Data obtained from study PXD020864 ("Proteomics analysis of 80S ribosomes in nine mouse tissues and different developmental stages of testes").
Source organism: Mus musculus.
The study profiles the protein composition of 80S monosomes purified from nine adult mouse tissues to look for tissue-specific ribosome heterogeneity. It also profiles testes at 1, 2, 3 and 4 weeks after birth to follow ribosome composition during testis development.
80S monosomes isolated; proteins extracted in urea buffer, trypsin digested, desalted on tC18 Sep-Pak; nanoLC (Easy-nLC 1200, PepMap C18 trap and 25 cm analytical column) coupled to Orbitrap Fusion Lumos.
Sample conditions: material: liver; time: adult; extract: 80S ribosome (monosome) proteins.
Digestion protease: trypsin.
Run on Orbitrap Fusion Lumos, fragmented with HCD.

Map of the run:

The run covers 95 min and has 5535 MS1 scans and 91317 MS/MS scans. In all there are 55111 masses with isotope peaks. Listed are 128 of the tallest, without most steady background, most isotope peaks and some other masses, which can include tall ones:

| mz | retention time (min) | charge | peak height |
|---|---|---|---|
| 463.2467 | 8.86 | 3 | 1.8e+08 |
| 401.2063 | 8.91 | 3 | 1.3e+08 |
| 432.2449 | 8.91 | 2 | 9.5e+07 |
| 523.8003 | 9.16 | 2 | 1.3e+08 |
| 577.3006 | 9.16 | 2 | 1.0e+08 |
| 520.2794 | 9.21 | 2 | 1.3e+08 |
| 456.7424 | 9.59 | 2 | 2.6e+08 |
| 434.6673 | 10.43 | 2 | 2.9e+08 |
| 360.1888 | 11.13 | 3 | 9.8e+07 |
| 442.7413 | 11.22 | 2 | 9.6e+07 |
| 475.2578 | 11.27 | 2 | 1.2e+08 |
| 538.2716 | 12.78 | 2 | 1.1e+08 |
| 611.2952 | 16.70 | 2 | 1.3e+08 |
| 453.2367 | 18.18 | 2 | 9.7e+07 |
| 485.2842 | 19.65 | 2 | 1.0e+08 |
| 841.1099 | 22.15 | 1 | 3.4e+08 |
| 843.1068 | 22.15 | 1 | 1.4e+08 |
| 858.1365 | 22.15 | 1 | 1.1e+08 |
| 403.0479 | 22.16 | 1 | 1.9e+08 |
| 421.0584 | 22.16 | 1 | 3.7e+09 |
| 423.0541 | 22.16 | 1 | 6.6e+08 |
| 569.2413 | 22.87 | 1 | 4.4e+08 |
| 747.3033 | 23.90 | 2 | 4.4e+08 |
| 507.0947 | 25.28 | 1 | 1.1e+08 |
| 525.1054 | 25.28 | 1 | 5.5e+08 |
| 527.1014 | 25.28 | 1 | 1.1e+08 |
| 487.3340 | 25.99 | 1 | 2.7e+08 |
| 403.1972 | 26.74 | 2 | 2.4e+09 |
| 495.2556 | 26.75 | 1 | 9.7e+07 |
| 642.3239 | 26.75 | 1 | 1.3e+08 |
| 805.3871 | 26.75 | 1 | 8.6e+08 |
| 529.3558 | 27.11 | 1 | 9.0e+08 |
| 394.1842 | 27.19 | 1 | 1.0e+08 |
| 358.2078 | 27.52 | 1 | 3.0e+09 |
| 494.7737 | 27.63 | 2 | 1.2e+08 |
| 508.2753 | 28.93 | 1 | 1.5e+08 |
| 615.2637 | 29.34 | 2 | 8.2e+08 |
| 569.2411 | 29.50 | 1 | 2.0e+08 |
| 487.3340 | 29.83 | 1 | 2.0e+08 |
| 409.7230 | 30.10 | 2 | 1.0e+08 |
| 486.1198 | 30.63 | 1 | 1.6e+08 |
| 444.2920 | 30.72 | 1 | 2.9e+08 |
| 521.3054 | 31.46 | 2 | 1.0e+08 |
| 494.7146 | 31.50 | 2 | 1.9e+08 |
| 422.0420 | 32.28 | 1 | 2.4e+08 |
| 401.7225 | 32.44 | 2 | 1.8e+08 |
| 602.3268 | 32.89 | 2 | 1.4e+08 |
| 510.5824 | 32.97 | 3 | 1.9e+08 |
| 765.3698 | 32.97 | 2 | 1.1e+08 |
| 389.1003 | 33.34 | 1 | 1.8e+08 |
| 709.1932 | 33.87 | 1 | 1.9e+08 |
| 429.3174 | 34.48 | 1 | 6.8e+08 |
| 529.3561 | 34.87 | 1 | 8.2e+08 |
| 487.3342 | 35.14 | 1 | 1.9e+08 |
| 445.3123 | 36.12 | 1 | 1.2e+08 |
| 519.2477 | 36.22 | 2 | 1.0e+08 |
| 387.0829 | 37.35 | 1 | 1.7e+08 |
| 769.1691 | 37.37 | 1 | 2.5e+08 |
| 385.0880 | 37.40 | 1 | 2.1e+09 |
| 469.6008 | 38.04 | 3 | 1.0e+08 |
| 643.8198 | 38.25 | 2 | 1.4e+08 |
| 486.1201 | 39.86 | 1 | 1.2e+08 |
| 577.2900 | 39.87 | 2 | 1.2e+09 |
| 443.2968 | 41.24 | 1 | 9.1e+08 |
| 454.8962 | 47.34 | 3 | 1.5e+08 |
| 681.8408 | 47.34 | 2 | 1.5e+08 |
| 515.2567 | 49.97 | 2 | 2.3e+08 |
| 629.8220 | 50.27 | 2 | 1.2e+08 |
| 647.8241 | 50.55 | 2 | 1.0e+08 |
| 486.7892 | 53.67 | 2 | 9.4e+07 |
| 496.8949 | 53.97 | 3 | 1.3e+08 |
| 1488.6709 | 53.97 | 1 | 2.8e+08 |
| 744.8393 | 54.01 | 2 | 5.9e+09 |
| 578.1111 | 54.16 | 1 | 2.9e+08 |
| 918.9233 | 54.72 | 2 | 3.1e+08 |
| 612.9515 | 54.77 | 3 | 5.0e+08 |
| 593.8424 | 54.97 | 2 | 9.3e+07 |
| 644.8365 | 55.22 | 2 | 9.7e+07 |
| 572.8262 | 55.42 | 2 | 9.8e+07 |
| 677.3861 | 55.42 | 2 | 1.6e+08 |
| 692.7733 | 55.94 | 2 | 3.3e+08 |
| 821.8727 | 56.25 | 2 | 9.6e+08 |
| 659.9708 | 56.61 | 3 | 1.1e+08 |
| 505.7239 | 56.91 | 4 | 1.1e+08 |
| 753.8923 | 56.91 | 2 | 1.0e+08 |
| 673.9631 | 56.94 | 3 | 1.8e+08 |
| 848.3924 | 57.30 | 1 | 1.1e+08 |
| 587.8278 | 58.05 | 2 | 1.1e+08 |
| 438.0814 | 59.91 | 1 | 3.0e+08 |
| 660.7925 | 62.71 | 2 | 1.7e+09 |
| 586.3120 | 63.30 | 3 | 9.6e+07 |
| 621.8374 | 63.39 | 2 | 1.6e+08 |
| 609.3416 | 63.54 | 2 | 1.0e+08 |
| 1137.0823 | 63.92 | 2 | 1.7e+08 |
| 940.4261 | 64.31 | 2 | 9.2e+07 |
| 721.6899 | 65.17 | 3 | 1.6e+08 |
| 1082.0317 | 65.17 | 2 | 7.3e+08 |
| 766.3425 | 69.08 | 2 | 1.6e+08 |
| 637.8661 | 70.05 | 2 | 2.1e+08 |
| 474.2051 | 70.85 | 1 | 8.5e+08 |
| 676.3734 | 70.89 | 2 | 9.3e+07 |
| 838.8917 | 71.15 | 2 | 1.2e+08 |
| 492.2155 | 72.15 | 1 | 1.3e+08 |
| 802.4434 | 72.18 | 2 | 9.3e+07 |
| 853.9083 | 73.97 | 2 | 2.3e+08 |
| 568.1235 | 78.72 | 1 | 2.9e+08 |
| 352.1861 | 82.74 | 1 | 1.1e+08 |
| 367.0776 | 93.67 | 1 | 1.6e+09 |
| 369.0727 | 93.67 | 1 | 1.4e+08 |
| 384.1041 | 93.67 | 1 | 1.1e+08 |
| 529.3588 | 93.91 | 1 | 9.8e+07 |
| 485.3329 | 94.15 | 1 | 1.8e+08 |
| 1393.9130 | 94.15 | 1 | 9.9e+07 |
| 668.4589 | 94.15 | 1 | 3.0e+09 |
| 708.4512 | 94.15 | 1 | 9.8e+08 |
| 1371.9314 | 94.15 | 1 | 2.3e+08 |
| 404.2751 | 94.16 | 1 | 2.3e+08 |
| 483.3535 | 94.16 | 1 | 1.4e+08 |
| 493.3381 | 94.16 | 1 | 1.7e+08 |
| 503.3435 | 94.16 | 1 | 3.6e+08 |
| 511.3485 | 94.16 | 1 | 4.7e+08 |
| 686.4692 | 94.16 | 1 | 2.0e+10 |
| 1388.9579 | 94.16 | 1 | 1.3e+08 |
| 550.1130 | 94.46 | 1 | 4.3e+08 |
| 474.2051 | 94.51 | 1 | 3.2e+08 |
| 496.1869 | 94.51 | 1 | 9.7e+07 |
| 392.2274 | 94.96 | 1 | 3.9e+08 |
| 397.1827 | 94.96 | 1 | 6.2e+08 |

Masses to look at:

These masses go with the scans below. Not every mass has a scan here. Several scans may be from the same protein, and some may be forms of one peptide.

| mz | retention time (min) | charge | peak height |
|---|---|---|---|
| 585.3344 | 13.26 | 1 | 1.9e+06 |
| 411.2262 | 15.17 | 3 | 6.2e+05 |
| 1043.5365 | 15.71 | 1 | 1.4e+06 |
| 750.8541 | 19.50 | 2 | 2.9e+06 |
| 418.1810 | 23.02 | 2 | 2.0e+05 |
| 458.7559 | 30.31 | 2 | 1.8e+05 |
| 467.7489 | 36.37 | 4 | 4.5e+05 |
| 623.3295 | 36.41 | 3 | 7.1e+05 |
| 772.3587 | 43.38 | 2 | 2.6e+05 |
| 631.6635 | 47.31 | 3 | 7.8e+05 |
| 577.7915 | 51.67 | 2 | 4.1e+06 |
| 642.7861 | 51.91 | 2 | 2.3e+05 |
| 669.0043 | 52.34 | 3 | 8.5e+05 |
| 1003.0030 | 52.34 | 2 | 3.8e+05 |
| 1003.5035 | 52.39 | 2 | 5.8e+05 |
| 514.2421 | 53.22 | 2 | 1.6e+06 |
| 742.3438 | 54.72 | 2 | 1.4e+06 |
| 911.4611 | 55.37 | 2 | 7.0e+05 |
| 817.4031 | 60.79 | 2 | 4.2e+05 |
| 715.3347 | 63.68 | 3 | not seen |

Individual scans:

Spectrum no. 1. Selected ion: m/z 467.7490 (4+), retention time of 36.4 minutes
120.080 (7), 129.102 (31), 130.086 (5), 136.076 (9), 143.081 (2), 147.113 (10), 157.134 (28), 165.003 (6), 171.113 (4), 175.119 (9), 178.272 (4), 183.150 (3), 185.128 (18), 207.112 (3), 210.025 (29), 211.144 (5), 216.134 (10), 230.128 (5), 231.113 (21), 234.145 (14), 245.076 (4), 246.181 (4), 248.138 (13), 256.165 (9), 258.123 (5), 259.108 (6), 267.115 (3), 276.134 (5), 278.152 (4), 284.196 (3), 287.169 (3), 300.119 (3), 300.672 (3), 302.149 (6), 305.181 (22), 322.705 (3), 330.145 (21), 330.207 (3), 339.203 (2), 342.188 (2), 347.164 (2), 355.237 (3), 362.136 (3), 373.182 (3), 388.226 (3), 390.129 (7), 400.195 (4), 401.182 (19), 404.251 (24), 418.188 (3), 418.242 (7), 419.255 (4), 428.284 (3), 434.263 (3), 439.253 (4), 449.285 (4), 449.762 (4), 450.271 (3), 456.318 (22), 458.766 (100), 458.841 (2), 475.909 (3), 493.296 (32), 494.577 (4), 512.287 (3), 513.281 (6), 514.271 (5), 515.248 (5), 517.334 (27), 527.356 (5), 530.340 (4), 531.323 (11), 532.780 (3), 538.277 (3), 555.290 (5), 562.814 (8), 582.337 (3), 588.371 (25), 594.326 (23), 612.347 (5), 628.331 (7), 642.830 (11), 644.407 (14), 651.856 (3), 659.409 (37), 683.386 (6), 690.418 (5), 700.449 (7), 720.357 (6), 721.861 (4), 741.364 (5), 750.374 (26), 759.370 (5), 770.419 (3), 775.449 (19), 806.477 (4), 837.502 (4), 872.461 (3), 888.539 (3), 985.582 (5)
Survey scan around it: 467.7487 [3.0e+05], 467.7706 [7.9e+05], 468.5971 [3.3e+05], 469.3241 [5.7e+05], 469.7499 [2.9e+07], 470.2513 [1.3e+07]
What each peak is: {"157.134": "a2", "750.374": "y15^2", "185.128": "b2", "642.830": "y12^2", "175.119": "y1", "256.165": "b3", "562.814": "y11^2", "700.449": "y7", "741.364": "y15-18^2", "530.340": "y5", "419.255": "y8^2", "837.502": "y8", "721.861": "y14^2", "538.277": "y16^3", "512.287": "y10^2"}
Best candidate: ALALGGTC(cam)TGEHGIGLGKR [very high]
Another precursor seems to contribute: QFAALVASK, 2+, precursor 467.77. Ions: y1 147.113, y2 234.145, b2 276.134, y3 305.181, y4 404.251, y5 517.334, y6 588.371, y7 659.409, y8 806.477

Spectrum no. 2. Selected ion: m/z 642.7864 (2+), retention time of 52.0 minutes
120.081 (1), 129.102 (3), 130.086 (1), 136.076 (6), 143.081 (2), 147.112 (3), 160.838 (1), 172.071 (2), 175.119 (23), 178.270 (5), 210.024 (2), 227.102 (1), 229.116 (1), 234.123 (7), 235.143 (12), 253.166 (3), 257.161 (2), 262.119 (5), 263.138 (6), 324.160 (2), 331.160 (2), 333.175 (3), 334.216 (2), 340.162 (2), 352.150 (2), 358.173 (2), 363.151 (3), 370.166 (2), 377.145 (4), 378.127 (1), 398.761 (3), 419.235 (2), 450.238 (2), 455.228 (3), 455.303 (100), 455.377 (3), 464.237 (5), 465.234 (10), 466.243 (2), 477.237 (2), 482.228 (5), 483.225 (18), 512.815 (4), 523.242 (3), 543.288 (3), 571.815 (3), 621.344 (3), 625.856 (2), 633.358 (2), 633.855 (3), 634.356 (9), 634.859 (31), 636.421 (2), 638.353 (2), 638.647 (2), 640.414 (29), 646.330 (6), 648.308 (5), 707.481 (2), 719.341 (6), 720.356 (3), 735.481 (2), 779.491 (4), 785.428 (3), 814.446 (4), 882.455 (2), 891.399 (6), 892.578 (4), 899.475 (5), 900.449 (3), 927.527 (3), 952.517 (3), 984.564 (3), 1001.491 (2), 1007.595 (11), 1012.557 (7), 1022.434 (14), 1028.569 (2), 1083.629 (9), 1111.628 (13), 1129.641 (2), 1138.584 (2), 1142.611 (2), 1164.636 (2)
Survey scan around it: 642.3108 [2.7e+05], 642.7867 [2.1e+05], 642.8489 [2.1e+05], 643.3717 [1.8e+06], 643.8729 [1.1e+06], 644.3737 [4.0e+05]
What each peak is: {"175.119": "y1", "1022.434": "y9", "235.143": "a2", "891.399": "y8", "719.341": "y6", "136.076": "imm(Y)", "263.138": "b2", "648.308": "y5", "120.081": "imm(F)"}
Best candidate: YVMGDAPNFDR [very high]

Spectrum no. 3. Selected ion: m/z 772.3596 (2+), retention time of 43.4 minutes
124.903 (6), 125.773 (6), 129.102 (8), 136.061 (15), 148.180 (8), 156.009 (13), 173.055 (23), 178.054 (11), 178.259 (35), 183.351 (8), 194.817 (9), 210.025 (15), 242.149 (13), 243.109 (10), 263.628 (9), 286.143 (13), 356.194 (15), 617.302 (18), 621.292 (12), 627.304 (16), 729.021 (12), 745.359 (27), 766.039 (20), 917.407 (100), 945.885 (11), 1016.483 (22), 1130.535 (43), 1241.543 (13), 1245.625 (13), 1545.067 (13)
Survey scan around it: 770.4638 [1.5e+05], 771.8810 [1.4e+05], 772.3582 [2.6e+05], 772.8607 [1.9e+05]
What each peak is: {"917.407": "y8", "1130.535": "y10", "745.359": "y6", "173.055": "b1", "1016.483": "y9", "617.302": "y5", "627.304": "b5", "356.194": "int(IQN)", "286.143": "b2", "1241.543": "y11-17", "242.149": "int(IQ)", "243.109": "int(QN)"}
Best candidate: (carb)-EIQNVGDQAQENR [high]

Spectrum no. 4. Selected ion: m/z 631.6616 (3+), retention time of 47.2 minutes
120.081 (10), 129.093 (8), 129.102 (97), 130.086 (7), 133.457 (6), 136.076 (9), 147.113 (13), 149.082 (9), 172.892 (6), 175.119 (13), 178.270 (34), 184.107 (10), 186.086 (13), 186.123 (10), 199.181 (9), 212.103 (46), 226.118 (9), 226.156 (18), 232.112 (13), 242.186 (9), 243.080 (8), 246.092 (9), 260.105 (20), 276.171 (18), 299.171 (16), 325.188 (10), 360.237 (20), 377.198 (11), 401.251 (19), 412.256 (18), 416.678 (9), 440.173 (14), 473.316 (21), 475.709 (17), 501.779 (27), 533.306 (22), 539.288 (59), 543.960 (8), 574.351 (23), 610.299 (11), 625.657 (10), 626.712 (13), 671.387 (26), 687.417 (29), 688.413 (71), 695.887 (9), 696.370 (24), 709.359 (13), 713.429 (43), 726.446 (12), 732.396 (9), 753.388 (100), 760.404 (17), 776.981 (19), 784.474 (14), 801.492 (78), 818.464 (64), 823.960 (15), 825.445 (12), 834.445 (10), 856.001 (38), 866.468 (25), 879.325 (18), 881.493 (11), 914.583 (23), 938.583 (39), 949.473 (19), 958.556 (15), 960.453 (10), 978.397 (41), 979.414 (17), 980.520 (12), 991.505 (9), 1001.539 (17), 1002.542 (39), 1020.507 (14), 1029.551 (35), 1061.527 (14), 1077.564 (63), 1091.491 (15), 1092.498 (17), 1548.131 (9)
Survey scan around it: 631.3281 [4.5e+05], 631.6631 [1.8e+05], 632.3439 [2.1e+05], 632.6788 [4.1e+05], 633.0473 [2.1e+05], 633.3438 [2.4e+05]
What each peak is: {"801.492": "y7", "688.413": "y6", "978.397": "b8", "671.387": "y6-17", "914.583": "y8", "473.316": "y4", "360.237": "y3", "401.251": "y7^2", "879.325": "b7", "1092.498": "b9+i", "1091.491": "b9", "823.960": "y14^2", "440.173": "b7^2", "784.474": "y7-17", "175.119": "y1", "625.657": "prec-17^3", "246.092": "b2"}
Best candidate: MNKETC(cam)DVIINTLGKR via the M+1 peak [very high]

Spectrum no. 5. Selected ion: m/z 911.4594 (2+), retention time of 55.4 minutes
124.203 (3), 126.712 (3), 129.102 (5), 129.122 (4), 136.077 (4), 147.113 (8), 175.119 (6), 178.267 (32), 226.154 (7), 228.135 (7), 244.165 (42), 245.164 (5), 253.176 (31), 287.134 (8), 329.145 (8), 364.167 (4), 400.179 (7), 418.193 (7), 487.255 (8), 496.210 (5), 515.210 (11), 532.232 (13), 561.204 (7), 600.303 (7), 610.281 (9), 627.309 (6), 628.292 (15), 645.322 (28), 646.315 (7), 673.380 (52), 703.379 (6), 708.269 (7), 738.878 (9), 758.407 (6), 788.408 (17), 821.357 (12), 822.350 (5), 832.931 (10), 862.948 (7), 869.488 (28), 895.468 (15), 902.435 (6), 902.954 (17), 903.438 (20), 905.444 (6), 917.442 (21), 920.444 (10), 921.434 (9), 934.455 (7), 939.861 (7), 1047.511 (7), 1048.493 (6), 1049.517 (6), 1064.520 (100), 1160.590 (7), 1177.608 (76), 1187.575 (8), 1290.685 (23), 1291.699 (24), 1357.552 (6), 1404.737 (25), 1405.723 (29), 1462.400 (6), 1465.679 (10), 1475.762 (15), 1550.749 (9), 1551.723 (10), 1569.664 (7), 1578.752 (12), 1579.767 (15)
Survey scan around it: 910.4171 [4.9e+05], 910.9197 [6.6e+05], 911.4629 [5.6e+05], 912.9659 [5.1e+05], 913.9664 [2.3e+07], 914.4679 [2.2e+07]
What each peak is: {"1064.520": "y8", "1177.608": "y9", "673.380": "y5", "244.165": "y2", "645.322": "b7", "1404.737": "y11", "1291.699": "y10+i", "1290.685": "y10", "917.442": "y7", "788.408": "y6", "902.954": "prec-17^2", "1475.762": "y12", "628.292": "b7-17", "1579.767": "b14+i", "532.232": "b6", "1578.752": "b14", "515.210": "b6-17", "1465.679": "b13", "329.145": "b4-18", "147.113": "y1", "287.134": "int(TAN)", "1160.590": "y9-17", "226.154": "y2-18", "1047.511": "y8-17", "400.179": "b5-18", "228.135": "int(NL)", "418.193": "b5", "627.309": "b7-18", "758.407": "b8", "129.102": "y1-18"}
Best candidate: ASSTANLIFEDC(cam)RIPK [very high]

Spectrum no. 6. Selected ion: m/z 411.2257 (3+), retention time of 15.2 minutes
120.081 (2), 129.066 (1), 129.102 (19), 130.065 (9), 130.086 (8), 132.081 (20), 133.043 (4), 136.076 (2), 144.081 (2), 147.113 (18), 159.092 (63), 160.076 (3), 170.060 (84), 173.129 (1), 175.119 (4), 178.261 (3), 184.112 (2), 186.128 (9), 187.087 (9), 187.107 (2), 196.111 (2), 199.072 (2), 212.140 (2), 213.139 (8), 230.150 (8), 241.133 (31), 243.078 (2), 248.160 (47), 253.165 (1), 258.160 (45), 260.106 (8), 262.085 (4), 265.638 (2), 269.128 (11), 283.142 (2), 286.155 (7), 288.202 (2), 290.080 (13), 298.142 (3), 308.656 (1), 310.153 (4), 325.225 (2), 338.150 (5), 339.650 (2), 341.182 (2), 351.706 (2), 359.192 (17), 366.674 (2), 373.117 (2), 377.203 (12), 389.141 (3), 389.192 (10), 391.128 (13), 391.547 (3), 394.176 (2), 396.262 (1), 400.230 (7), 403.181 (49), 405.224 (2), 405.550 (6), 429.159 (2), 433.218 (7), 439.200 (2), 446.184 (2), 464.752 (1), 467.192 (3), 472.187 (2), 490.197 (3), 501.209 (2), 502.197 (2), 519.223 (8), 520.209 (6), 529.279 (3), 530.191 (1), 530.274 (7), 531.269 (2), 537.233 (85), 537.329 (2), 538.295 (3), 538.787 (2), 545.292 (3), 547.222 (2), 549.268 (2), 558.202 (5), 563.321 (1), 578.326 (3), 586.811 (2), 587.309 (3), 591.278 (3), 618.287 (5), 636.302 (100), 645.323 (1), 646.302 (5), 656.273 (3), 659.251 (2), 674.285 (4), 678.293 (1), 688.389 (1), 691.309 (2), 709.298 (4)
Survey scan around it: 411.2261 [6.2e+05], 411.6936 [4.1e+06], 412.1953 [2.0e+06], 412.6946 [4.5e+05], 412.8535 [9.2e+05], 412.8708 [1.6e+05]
What each peak is: {"359.192": "y10^3", "400.230": "b6^2", "530.274": "y6", "433.218": "b3", "405.550": "prec-17^3", "175.119": "y1", "538.295": "y10^2", "529.279": "b10^2", "351.706": "b5^2", "120.081": "imm(F)", "265.638": "y6^2", "405.224": "prec-18^3", "144.081": "b2-17^2", "464.752": "y9^2"}
Best candidate: RFELRPGSGGR [high]

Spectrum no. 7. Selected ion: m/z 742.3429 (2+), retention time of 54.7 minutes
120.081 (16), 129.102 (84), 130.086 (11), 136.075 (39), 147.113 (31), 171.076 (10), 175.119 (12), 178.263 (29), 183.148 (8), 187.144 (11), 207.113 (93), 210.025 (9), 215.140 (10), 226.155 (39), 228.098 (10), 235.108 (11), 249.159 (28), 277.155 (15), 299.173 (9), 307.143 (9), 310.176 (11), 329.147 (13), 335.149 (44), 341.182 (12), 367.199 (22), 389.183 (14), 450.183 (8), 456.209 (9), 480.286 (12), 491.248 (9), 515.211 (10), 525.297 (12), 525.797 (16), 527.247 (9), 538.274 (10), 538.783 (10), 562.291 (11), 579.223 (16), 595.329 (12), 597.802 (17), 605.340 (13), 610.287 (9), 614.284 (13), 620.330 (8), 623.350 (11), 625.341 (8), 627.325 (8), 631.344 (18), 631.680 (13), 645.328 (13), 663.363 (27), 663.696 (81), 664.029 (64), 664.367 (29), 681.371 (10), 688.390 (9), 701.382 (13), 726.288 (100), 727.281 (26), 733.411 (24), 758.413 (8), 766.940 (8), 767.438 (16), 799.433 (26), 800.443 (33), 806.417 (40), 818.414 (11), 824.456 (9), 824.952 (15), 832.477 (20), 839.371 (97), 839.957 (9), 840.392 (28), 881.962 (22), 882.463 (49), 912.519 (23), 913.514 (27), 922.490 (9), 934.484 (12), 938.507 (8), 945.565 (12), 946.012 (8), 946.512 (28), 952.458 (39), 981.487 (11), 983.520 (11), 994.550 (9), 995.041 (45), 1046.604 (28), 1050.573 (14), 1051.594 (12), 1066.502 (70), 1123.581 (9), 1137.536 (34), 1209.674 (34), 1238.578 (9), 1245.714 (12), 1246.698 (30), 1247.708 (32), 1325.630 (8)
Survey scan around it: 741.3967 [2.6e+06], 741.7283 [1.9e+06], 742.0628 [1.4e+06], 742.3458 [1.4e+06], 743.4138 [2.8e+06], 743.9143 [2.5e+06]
Compared with scan 5, this peptide measures about 338.23 Da lighter. The peaks in common include that scan's b7 and b8. Shifted by that mass: scan 5's y5 to 335.149 (y2 here), y6 to 450.183 (y3 here), y7 to 579.223 (y4 here), y8 to 726.288 (y5 here), y9 to 839.371 (y6 here).
What each peak is: {"726.288": "y5", "839.371": "y6", "1066.502": "y8", "335.149": "y2", "952.458": "y7", "1137.536": "y9", "579.223": "y4", "120.081": "imm(F)", "329.147": "b4-18", "645.328": "b7", "175.119": "y1", "228.098": "b3-18", "515.211": "b6-17", "299.173": "int(ANL)", "1238.578": "y10", "450.183": "y3", "758.413": "b8", "1325.630": "y11"}
Best candidate: ASSTANLIFEDC(cam)R [very high]

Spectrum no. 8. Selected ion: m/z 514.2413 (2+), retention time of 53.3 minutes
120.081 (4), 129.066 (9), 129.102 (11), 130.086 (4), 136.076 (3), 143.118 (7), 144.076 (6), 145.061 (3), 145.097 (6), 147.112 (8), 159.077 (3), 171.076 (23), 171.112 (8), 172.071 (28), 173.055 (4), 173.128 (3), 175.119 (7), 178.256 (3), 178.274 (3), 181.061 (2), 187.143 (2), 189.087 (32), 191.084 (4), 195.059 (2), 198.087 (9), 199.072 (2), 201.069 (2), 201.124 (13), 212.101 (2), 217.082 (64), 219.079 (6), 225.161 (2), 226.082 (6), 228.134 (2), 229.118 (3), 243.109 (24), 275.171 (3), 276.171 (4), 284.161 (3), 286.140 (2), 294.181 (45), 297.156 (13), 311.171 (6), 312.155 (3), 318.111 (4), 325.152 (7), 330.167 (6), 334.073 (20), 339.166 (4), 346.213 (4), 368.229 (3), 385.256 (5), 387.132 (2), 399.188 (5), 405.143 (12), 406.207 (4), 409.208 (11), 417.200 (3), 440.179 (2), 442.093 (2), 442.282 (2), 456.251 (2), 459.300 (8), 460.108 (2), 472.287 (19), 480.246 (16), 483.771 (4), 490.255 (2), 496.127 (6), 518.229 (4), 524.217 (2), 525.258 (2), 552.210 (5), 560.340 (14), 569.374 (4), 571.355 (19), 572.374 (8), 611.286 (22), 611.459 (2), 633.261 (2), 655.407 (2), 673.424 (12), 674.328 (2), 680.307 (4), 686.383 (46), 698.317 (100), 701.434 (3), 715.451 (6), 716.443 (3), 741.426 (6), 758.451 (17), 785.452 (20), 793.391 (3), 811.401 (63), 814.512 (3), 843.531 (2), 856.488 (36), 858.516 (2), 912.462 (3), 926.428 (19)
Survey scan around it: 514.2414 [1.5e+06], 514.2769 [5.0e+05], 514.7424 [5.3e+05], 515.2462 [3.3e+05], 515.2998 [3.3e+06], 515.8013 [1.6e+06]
What each peak is: {"698.317": "y6", "217.082": "b2", "811.401": "y7", "294.181": "y2", "189.087": "a2", "611.286": "y5", "926.428": "y8", "480.246": "y4", "201.124": "int(IS)", "405.143": "int(SMAD)", "129.102": "y1-18", "409.208": "y3", "147.112": "y1", "219.079": "int(SM)", "330.167": "b3", "399.188": "b4-18", "318.111": "int(MAD)", "120.081": "imm(F)", "130.086": "y1-17", "406.207": "y7^2", "680.307": "y6-18", "276.171": "y2-18", "191.084": "int(SM-28)", "793.391": "y7-18", "312.155": "b3-18", "417.200": "b4", "173.128": "int(IS-28)", "229.118": "int(DI)", "199.072": "b2-18", "201.069": "int(SM-18)"}
Best candidate: TDISMADFK [very high]

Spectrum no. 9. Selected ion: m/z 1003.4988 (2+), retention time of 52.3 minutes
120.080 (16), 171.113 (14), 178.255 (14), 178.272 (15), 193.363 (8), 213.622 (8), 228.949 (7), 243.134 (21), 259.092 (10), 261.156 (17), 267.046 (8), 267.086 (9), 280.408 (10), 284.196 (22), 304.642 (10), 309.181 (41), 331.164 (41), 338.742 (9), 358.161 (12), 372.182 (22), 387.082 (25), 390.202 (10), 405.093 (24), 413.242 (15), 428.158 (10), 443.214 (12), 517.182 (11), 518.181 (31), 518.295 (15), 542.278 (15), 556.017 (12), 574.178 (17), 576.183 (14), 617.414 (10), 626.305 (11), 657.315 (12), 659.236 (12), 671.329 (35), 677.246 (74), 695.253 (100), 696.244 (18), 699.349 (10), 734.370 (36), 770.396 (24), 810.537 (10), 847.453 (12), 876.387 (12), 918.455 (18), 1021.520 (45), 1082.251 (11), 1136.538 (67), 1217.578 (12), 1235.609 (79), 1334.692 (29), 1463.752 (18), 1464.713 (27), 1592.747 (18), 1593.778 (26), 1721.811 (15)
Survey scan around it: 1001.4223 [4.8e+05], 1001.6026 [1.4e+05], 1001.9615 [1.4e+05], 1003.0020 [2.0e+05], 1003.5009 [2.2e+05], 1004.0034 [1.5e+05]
What each peak is: {"1235.609": "y11", "1136.538": "y10", "1021.520": "y9", "734.370": "y6", "671.329": "b6", "1334.692": "y12", "770.396": "b7", "372.182": "y3-18", "284.196": "b3", "1592.747": "y14", "261.156": "y2", "518.295": "y4", "413.242": "b4", "542.278": "b5", "1721.811": "y15", "171.113": "b2", "358.161": "int(EEV)", "443.214": "int(ALEE)", "1217.578": "y11-18", "847.453": "y7", "390.202": "y3"}
Best candidate: VALEEEVVDSSISEKENK via the M+1 peak [very high]

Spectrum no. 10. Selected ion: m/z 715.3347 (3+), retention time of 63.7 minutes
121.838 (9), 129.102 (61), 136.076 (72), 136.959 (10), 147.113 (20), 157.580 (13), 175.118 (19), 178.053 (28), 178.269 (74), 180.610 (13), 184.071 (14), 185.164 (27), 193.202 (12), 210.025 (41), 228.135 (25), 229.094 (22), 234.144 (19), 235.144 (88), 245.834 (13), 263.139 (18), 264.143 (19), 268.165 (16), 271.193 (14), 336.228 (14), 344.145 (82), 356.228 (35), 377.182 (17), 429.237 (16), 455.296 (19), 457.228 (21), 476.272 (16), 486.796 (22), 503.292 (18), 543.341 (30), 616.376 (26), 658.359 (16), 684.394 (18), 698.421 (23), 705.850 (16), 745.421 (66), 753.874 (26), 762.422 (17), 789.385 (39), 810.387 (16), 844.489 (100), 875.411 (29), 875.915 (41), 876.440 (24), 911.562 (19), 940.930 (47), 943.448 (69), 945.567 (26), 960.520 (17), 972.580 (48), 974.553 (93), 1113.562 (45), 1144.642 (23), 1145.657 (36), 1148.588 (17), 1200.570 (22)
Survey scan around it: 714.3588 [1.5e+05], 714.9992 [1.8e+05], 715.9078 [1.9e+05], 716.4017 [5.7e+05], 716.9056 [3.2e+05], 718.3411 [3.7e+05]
What each peak is: {"235.144": "a2", "136.076": "imm(Y)", "129.102": "y1-18", "940.930": "y16^2", "875.915": "y15^2+i", "789.385": "y13^2", "875.411": "y15^2", "753.874": "y12^2", "147.113": "y1", "263.139": "b2", "476.272": "y4"}
Best candidate: YVMGDAPNFDRSQWLSEK via the M+1 peak [high]

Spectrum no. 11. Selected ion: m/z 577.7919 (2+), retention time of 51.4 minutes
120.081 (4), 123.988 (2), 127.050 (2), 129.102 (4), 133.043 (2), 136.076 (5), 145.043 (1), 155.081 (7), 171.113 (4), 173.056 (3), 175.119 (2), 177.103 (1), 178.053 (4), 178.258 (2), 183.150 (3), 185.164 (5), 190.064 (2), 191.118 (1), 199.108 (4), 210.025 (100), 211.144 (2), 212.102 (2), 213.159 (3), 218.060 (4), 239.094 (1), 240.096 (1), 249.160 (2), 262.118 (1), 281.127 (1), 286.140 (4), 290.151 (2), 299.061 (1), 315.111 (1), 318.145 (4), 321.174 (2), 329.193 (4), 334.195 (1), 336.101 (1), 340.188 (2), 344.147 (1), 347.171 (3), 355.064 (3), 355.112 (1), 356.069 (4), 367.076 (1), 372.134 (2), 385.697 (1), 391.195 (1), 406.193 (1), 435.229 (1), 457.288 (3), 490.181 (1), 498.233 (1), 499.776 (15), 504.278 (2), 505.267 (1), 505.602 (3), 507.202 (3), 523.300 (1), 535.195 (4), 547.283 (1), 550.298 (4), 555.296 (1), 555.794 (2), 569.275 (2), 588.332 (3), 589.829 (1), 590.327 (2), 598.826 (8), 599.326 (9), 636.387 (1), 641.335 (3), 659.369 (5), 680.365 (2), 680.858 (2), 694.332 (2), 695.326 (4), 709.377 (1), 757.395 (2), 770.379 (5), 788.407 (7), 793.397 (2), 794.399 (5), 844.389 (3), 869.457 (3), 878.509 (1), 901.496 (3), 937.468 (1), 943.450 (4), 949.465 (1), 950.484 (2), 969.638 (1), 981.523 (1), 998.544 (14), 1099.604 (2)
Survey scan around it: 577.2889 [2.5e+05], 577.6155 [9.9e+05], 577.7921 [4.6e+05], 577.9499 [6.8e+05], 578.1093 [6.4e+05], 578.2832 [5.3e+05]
What each peak is: {"770.379": "y6", "286.140": "b2", "869.457": "y7", "641.335": "y5", "173.056": "b1", "569.275": "prec-17^2", "504.278": "y4", "175.119": "y1", "321.174": "y5^2", "435.229": "y7^2", "391.195": "y3", "385.697": "y6^2"}
Best candidate: (carb)-EIVEHLSER [low]

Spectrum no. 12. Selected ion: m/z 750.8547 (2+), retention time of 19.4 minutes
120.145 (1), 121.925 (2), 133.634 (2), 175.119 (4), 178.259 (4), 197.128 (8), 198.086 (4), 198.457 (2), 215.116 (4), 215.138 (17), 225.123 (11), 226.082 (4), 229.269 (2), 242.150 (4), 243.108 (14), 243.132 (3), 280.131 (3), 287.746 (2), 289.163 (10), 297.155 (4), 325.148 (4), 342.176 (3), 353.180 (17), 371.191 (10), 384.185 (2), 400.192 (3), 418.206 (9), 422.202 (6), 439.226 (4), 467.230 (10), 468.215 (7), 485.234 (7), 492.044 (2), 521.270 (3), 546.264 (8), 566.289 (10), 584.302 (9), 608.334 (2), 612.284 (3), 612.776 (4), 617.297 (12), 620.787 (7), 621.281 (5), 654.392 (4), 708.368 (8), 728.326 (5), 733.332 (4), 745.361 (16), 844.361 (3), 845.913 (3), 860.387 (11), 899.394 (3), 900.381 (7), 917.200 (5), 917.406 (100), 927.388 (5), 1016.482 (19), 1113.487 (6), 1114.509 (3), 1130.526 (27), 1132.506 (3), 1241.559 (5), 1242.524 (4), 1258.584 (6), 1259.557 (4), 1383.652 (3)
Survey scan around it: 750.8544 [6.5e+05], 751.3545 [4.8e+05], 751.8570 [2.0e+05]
Compared with scan 3, this peptide measures about 43.01 Da lighter. Shared peaks include that scan's y5, y6, y8, y9 and y10. Shifted by that mass: that scan's b2 to 243.132, b5 to 584.302.
What each peak is: {"917.406": "y8", "1130.526": "y10", "1016.482": "y9", "215.138": "a2", "353.180": "b3-18", "745.361": "y6", "243.108": "int(QN)", "617.297": "y5", "225.123": "b2-18", "860.387": "y7", "289.163": "y2", "467.230": "b4-18", "371.191": "b3", "566.289": "b5-18", "418.206": "y3", "584.302": "b5", "546.264": "y4", "900.381": "y8-17", "485.234": "b4", "468.215": "b4-17", "620.787": "y11-18^2", "1113.487": "y10-17", "1258.584": "y11", "1241.559": "y11-17", "728.326": "y6-17", "621.281": "y11-17^2", "175.119": "y1", "215.116": "int(QN-28)", "242.150": "int(IQ)", "899.394": "y8-18", "342.176": "int(QNV)", "243.132": "b2", "400.192": "y3-18"}
Best candidate: EIQNVGDQAQENR [very high]

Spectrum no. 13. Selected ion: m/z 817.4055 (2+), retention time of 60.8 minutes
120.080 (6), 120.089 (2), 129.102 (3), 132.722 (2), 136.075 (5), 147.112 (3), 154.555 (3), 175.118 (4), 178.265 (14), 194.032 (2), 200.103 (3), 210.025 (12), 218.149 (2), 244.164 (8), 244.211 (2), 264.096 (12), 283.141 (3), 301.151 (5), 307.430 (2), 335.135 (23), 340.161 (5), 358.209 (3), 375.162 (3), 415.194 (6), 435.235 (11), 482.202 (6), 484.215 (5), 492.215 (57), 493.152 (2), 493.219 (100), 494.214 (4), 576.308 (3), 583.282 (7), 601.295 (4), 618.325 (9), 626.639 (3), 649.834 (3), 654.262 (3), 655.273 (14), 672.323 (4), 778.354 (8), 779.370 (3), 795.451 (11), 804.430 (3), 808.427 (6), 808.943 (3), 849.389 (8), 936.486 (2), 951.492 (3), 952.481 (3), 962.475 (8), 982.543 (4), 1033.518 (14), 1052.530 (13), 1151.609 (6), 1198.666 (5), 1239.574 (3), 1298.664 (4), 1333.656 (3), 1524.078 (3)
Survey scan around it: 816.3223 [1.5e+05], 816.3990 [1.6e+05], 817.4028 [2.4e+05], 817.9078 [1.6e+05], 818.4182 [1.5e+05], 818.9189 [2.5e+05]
What each peak is: {"1033.518": "y9", "618.325": "y5", "244.164": "y2", "849.389": "y7", "962.475": "y8", "778.354": "y6", "583.282": "b7-18", "415.194": "b5", "484.215": "b6-18", "136.075": "imm(Y)", "340.161": "b4-18", "301.151": "b3", "672.323": "b8", "601.295": "b7", "129.102": "y1-18", "200.103": "b2", "358.209": "y3", "147.112": "y1", "1333.656": "y13", "283.141": "b3-18"}
Best candidate: (carb)-GVTGGSVAIAC(cam)PYNPK [high]

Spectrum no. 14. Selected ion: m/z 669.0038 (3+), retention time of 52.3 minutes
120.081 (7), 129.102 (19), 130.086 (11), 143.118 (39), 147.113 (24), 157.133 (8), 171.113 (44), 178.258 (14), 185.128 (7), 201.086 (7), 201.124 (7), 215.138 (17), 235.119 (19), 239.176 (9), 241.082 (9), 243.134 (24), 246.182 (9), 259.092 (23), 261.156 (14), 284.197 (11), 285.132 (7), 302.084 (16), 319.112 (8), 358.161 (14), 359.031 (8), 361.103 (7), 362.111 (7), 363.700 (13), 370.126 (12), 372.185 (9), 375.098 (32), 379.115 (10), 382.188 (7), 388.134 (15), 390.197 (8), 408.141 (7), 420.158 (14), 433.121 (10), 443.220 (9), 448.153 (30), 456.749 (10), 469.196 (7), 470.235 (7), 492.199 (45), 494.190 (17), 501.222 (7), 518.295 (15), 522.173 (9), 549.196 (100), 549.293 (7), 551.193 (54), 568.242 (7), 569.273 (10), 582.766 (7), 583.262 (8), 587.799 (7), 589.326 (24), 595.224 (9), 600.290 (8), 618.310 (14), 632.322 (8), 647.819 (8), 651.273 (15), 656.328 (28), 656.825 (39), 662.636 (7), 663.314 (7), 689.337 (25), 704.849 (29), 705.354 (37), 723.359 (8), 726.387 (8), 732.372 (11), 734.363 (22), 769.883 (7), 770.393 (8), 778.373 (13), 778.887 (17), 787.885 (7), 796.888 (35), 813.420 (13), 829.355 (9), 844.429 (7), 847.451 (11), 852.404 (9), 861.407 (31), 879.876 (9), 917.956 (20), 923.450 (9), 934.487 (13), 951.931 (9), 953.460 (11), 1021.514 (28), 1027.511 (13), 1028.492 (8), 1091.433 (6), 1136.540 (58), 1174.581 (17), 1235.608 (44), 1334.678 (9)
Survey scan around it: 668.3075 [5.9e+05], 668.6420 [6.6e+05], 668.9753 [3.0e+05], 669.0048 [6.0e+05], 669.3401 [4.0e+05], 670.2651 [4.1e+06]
What each peak is: {"1136.540": "y10", "171.113": "b2", "1235.608": "y11", "143.118": "a2", "796.888": "y14^2", "861.407": "y15^2", "1021.514": "y9", "147.113": "y1", "734.363": "y6", "917.956": "y16^2", "129.102": "y1-18", "388.134": "int(EEE)", "518.295": "y4", "618.310": "y11^2", "261.156": "y2", "358.161": "int(EEV)", "934.487": "y8", "370.126": "int(EEE-18)", "953.460": "y17^2", "732.372": "y13^2", "847.451": "y7", "284.197": "b3", "130.086": "y1-17", "1334.678": "y12", "372.185": "y3-18", "852.404": "y15-18^2", "770.393": "b7", "390.197": "y3", "723.359": "y13-18^2", "787.885": "y14-18^2", "501.222": "int(LEEE)"}
Best candidate: VALEEEVVDSSISEKENK [very high]

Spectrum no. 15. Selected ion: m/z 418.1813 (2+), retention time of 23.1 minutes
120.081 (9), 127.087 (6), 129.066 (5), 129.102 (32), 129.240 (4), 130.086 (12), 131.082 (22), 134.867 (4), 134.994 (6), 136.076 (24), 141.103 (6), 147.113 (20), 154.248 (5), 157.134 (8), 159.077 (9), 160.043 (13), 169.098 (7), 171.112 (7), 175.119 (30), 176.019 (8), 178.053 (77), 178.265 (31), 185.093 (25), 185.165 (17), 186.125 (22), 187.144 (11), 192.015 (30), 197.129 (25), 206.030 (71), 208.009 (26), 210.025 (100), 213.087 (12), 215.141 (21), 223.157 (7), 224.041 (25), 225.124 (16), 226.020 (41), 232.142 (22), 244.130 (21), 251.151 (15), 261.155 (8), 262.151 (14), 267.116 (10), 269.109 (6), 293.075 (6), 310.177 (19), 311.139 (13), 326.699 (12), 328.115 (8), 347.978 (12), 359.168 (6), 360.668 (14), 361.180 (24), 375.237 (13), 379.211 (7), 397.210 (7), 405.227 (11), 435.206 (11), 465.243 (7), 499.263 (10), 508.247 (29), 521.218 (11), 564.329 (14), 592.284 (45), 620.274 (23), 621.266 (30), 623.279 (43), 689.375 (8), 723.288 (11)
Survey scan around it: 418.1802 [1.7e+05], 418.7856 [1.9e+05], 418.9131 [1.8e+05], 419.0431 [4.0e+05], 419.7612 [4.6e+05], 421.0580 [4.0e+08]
What each peak is: {"623.279": "y5", "175.119": "y1", "508.247": "y4", "185.093": "a2", "361.180": "y3", "232.142": "y2", "360.668": "y6^2", "213.087": "b2", "120.081": "imm(F)", "328.115": "b3"}
Best candidate: DPDFEGR [very high]

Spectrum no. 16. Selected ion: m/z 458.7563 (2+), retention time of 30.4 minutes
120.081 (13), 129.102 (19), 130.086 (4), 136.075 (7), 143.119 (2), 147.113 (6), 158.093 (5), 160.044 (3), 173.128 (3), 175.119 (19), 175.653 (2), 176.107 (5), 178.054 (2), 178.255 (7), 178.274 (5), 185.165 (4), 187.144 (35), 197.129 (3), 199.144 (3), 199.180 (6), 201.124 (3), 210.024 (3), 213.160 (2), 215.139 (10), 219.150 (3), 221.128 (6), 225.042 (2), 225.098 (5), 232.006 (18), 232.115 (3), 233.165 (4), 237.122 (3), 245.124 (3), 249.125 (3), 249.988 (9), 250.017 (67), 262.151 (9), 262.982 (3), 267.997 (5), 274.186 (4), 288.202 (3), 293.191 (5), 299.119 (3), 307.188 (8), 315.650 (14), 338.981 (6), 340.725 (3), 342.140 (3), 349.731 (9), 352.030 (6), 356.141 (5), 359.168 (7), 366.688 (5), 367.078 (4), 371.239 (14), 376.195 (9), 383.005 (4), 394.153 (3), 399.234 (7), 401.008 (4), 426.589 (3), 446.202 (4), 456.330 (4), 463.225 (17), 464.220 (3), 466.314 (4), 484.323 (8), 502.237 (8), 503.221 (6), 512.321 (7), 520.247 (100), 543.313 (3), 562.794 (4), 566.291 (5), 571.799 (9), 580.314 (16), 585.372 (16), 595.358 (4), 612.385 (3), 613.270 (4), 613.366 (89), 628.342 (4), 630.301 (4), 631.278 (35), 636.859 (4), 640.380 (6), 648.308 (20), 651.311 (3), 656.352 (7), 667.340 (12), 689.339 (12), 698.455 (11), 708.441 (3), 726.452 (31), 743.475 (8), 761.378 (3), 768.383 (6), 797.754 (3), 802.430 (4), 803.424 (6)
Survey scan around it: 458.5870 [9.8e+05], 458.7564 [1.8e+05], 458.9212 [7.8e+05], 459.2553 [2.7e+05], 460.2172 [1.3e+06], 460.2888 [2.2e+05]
What each peak is: no ion series assigned
Best candidate: no reliable match

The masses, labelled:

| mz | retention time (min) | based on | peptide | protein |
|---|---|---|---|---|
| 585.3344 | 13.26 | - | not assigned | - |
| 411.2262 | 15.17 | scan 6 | RFELRPGSGGR | Oplah |
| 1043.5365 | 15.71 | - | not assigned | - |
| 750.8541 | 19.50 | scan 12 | EIQNVGDQAQENR | Pigr |
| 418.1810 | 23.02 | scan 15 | DPDFEGR | Pigr |
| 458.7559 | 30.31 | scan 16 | not assigned | - |
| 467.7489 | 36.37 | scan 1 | ALALGGTC(cam)TGEHGIGLGKR | Ldhd |
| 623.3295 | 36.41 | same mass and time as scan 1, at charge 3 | ALALGGTC(cam)TGEHGIGLGKR | Ldhd |
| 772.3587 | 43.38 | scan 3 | (carb)-EIQNVGDQAQENR | Pigr |
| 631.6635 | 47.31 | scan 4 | MNKETC(cam)DVIINTLGKR via the M+1 peak | Pigr |
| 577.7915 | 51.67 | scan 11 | (carb)-EIVEHLSER (only a guess) | Ugt1a6, if the peptide is right |
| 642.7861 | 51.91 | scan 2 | YVMGDAPNFDR | Gstm3 |
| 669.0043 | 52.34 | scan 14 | VALEEEVVDSSISEKENK | Pigr |
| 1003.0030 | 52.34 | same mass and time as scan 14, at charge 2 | VALEEEVVDSSISEKENK | Pigr |
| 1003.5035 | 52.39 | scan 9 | VALEEEVVDSSISEKENK via the M+1 peak | Pigr |
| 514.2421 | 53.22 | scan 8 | TDISMADFK | Pigr |
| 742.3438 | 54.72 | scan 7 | ASSTANLIFEDC(cam)R | Acads |
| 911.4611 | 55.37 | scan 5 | ASSTANLIFEDC(cam)RIPK | Acads |
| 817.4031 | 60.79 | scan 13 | (carb)-GVTGGSVAIAC(cam)PYNPK | Pigr |
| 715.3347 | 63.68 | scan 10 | YVMGDAPNFDRSQWLSEK via the M+1 peak | Gstm3 |

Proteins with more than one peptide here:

- Scans 2 and 10: 2 peptides of Glutathione S-transferase Mu 3 (Gstm3, P19639). These scans cover residues 33-50 of its 218 residues.
- Scans 3, 4, 8, 9, 12, 13, 14 and 15: 6 peptides of Polymeric immunoglobulin receptor (Pigr, O70570). These scans cover residues 273-295, 360-375, 585-602, 615-627 and 686-694 of its 771 residues.
- Scans 5 and 7: 2 peptides of Short-chain specific acyl-CoA dehydrogenase, mitochondrial (Acads, Q07417). These scans cover residues 235-250 of its 412 residues.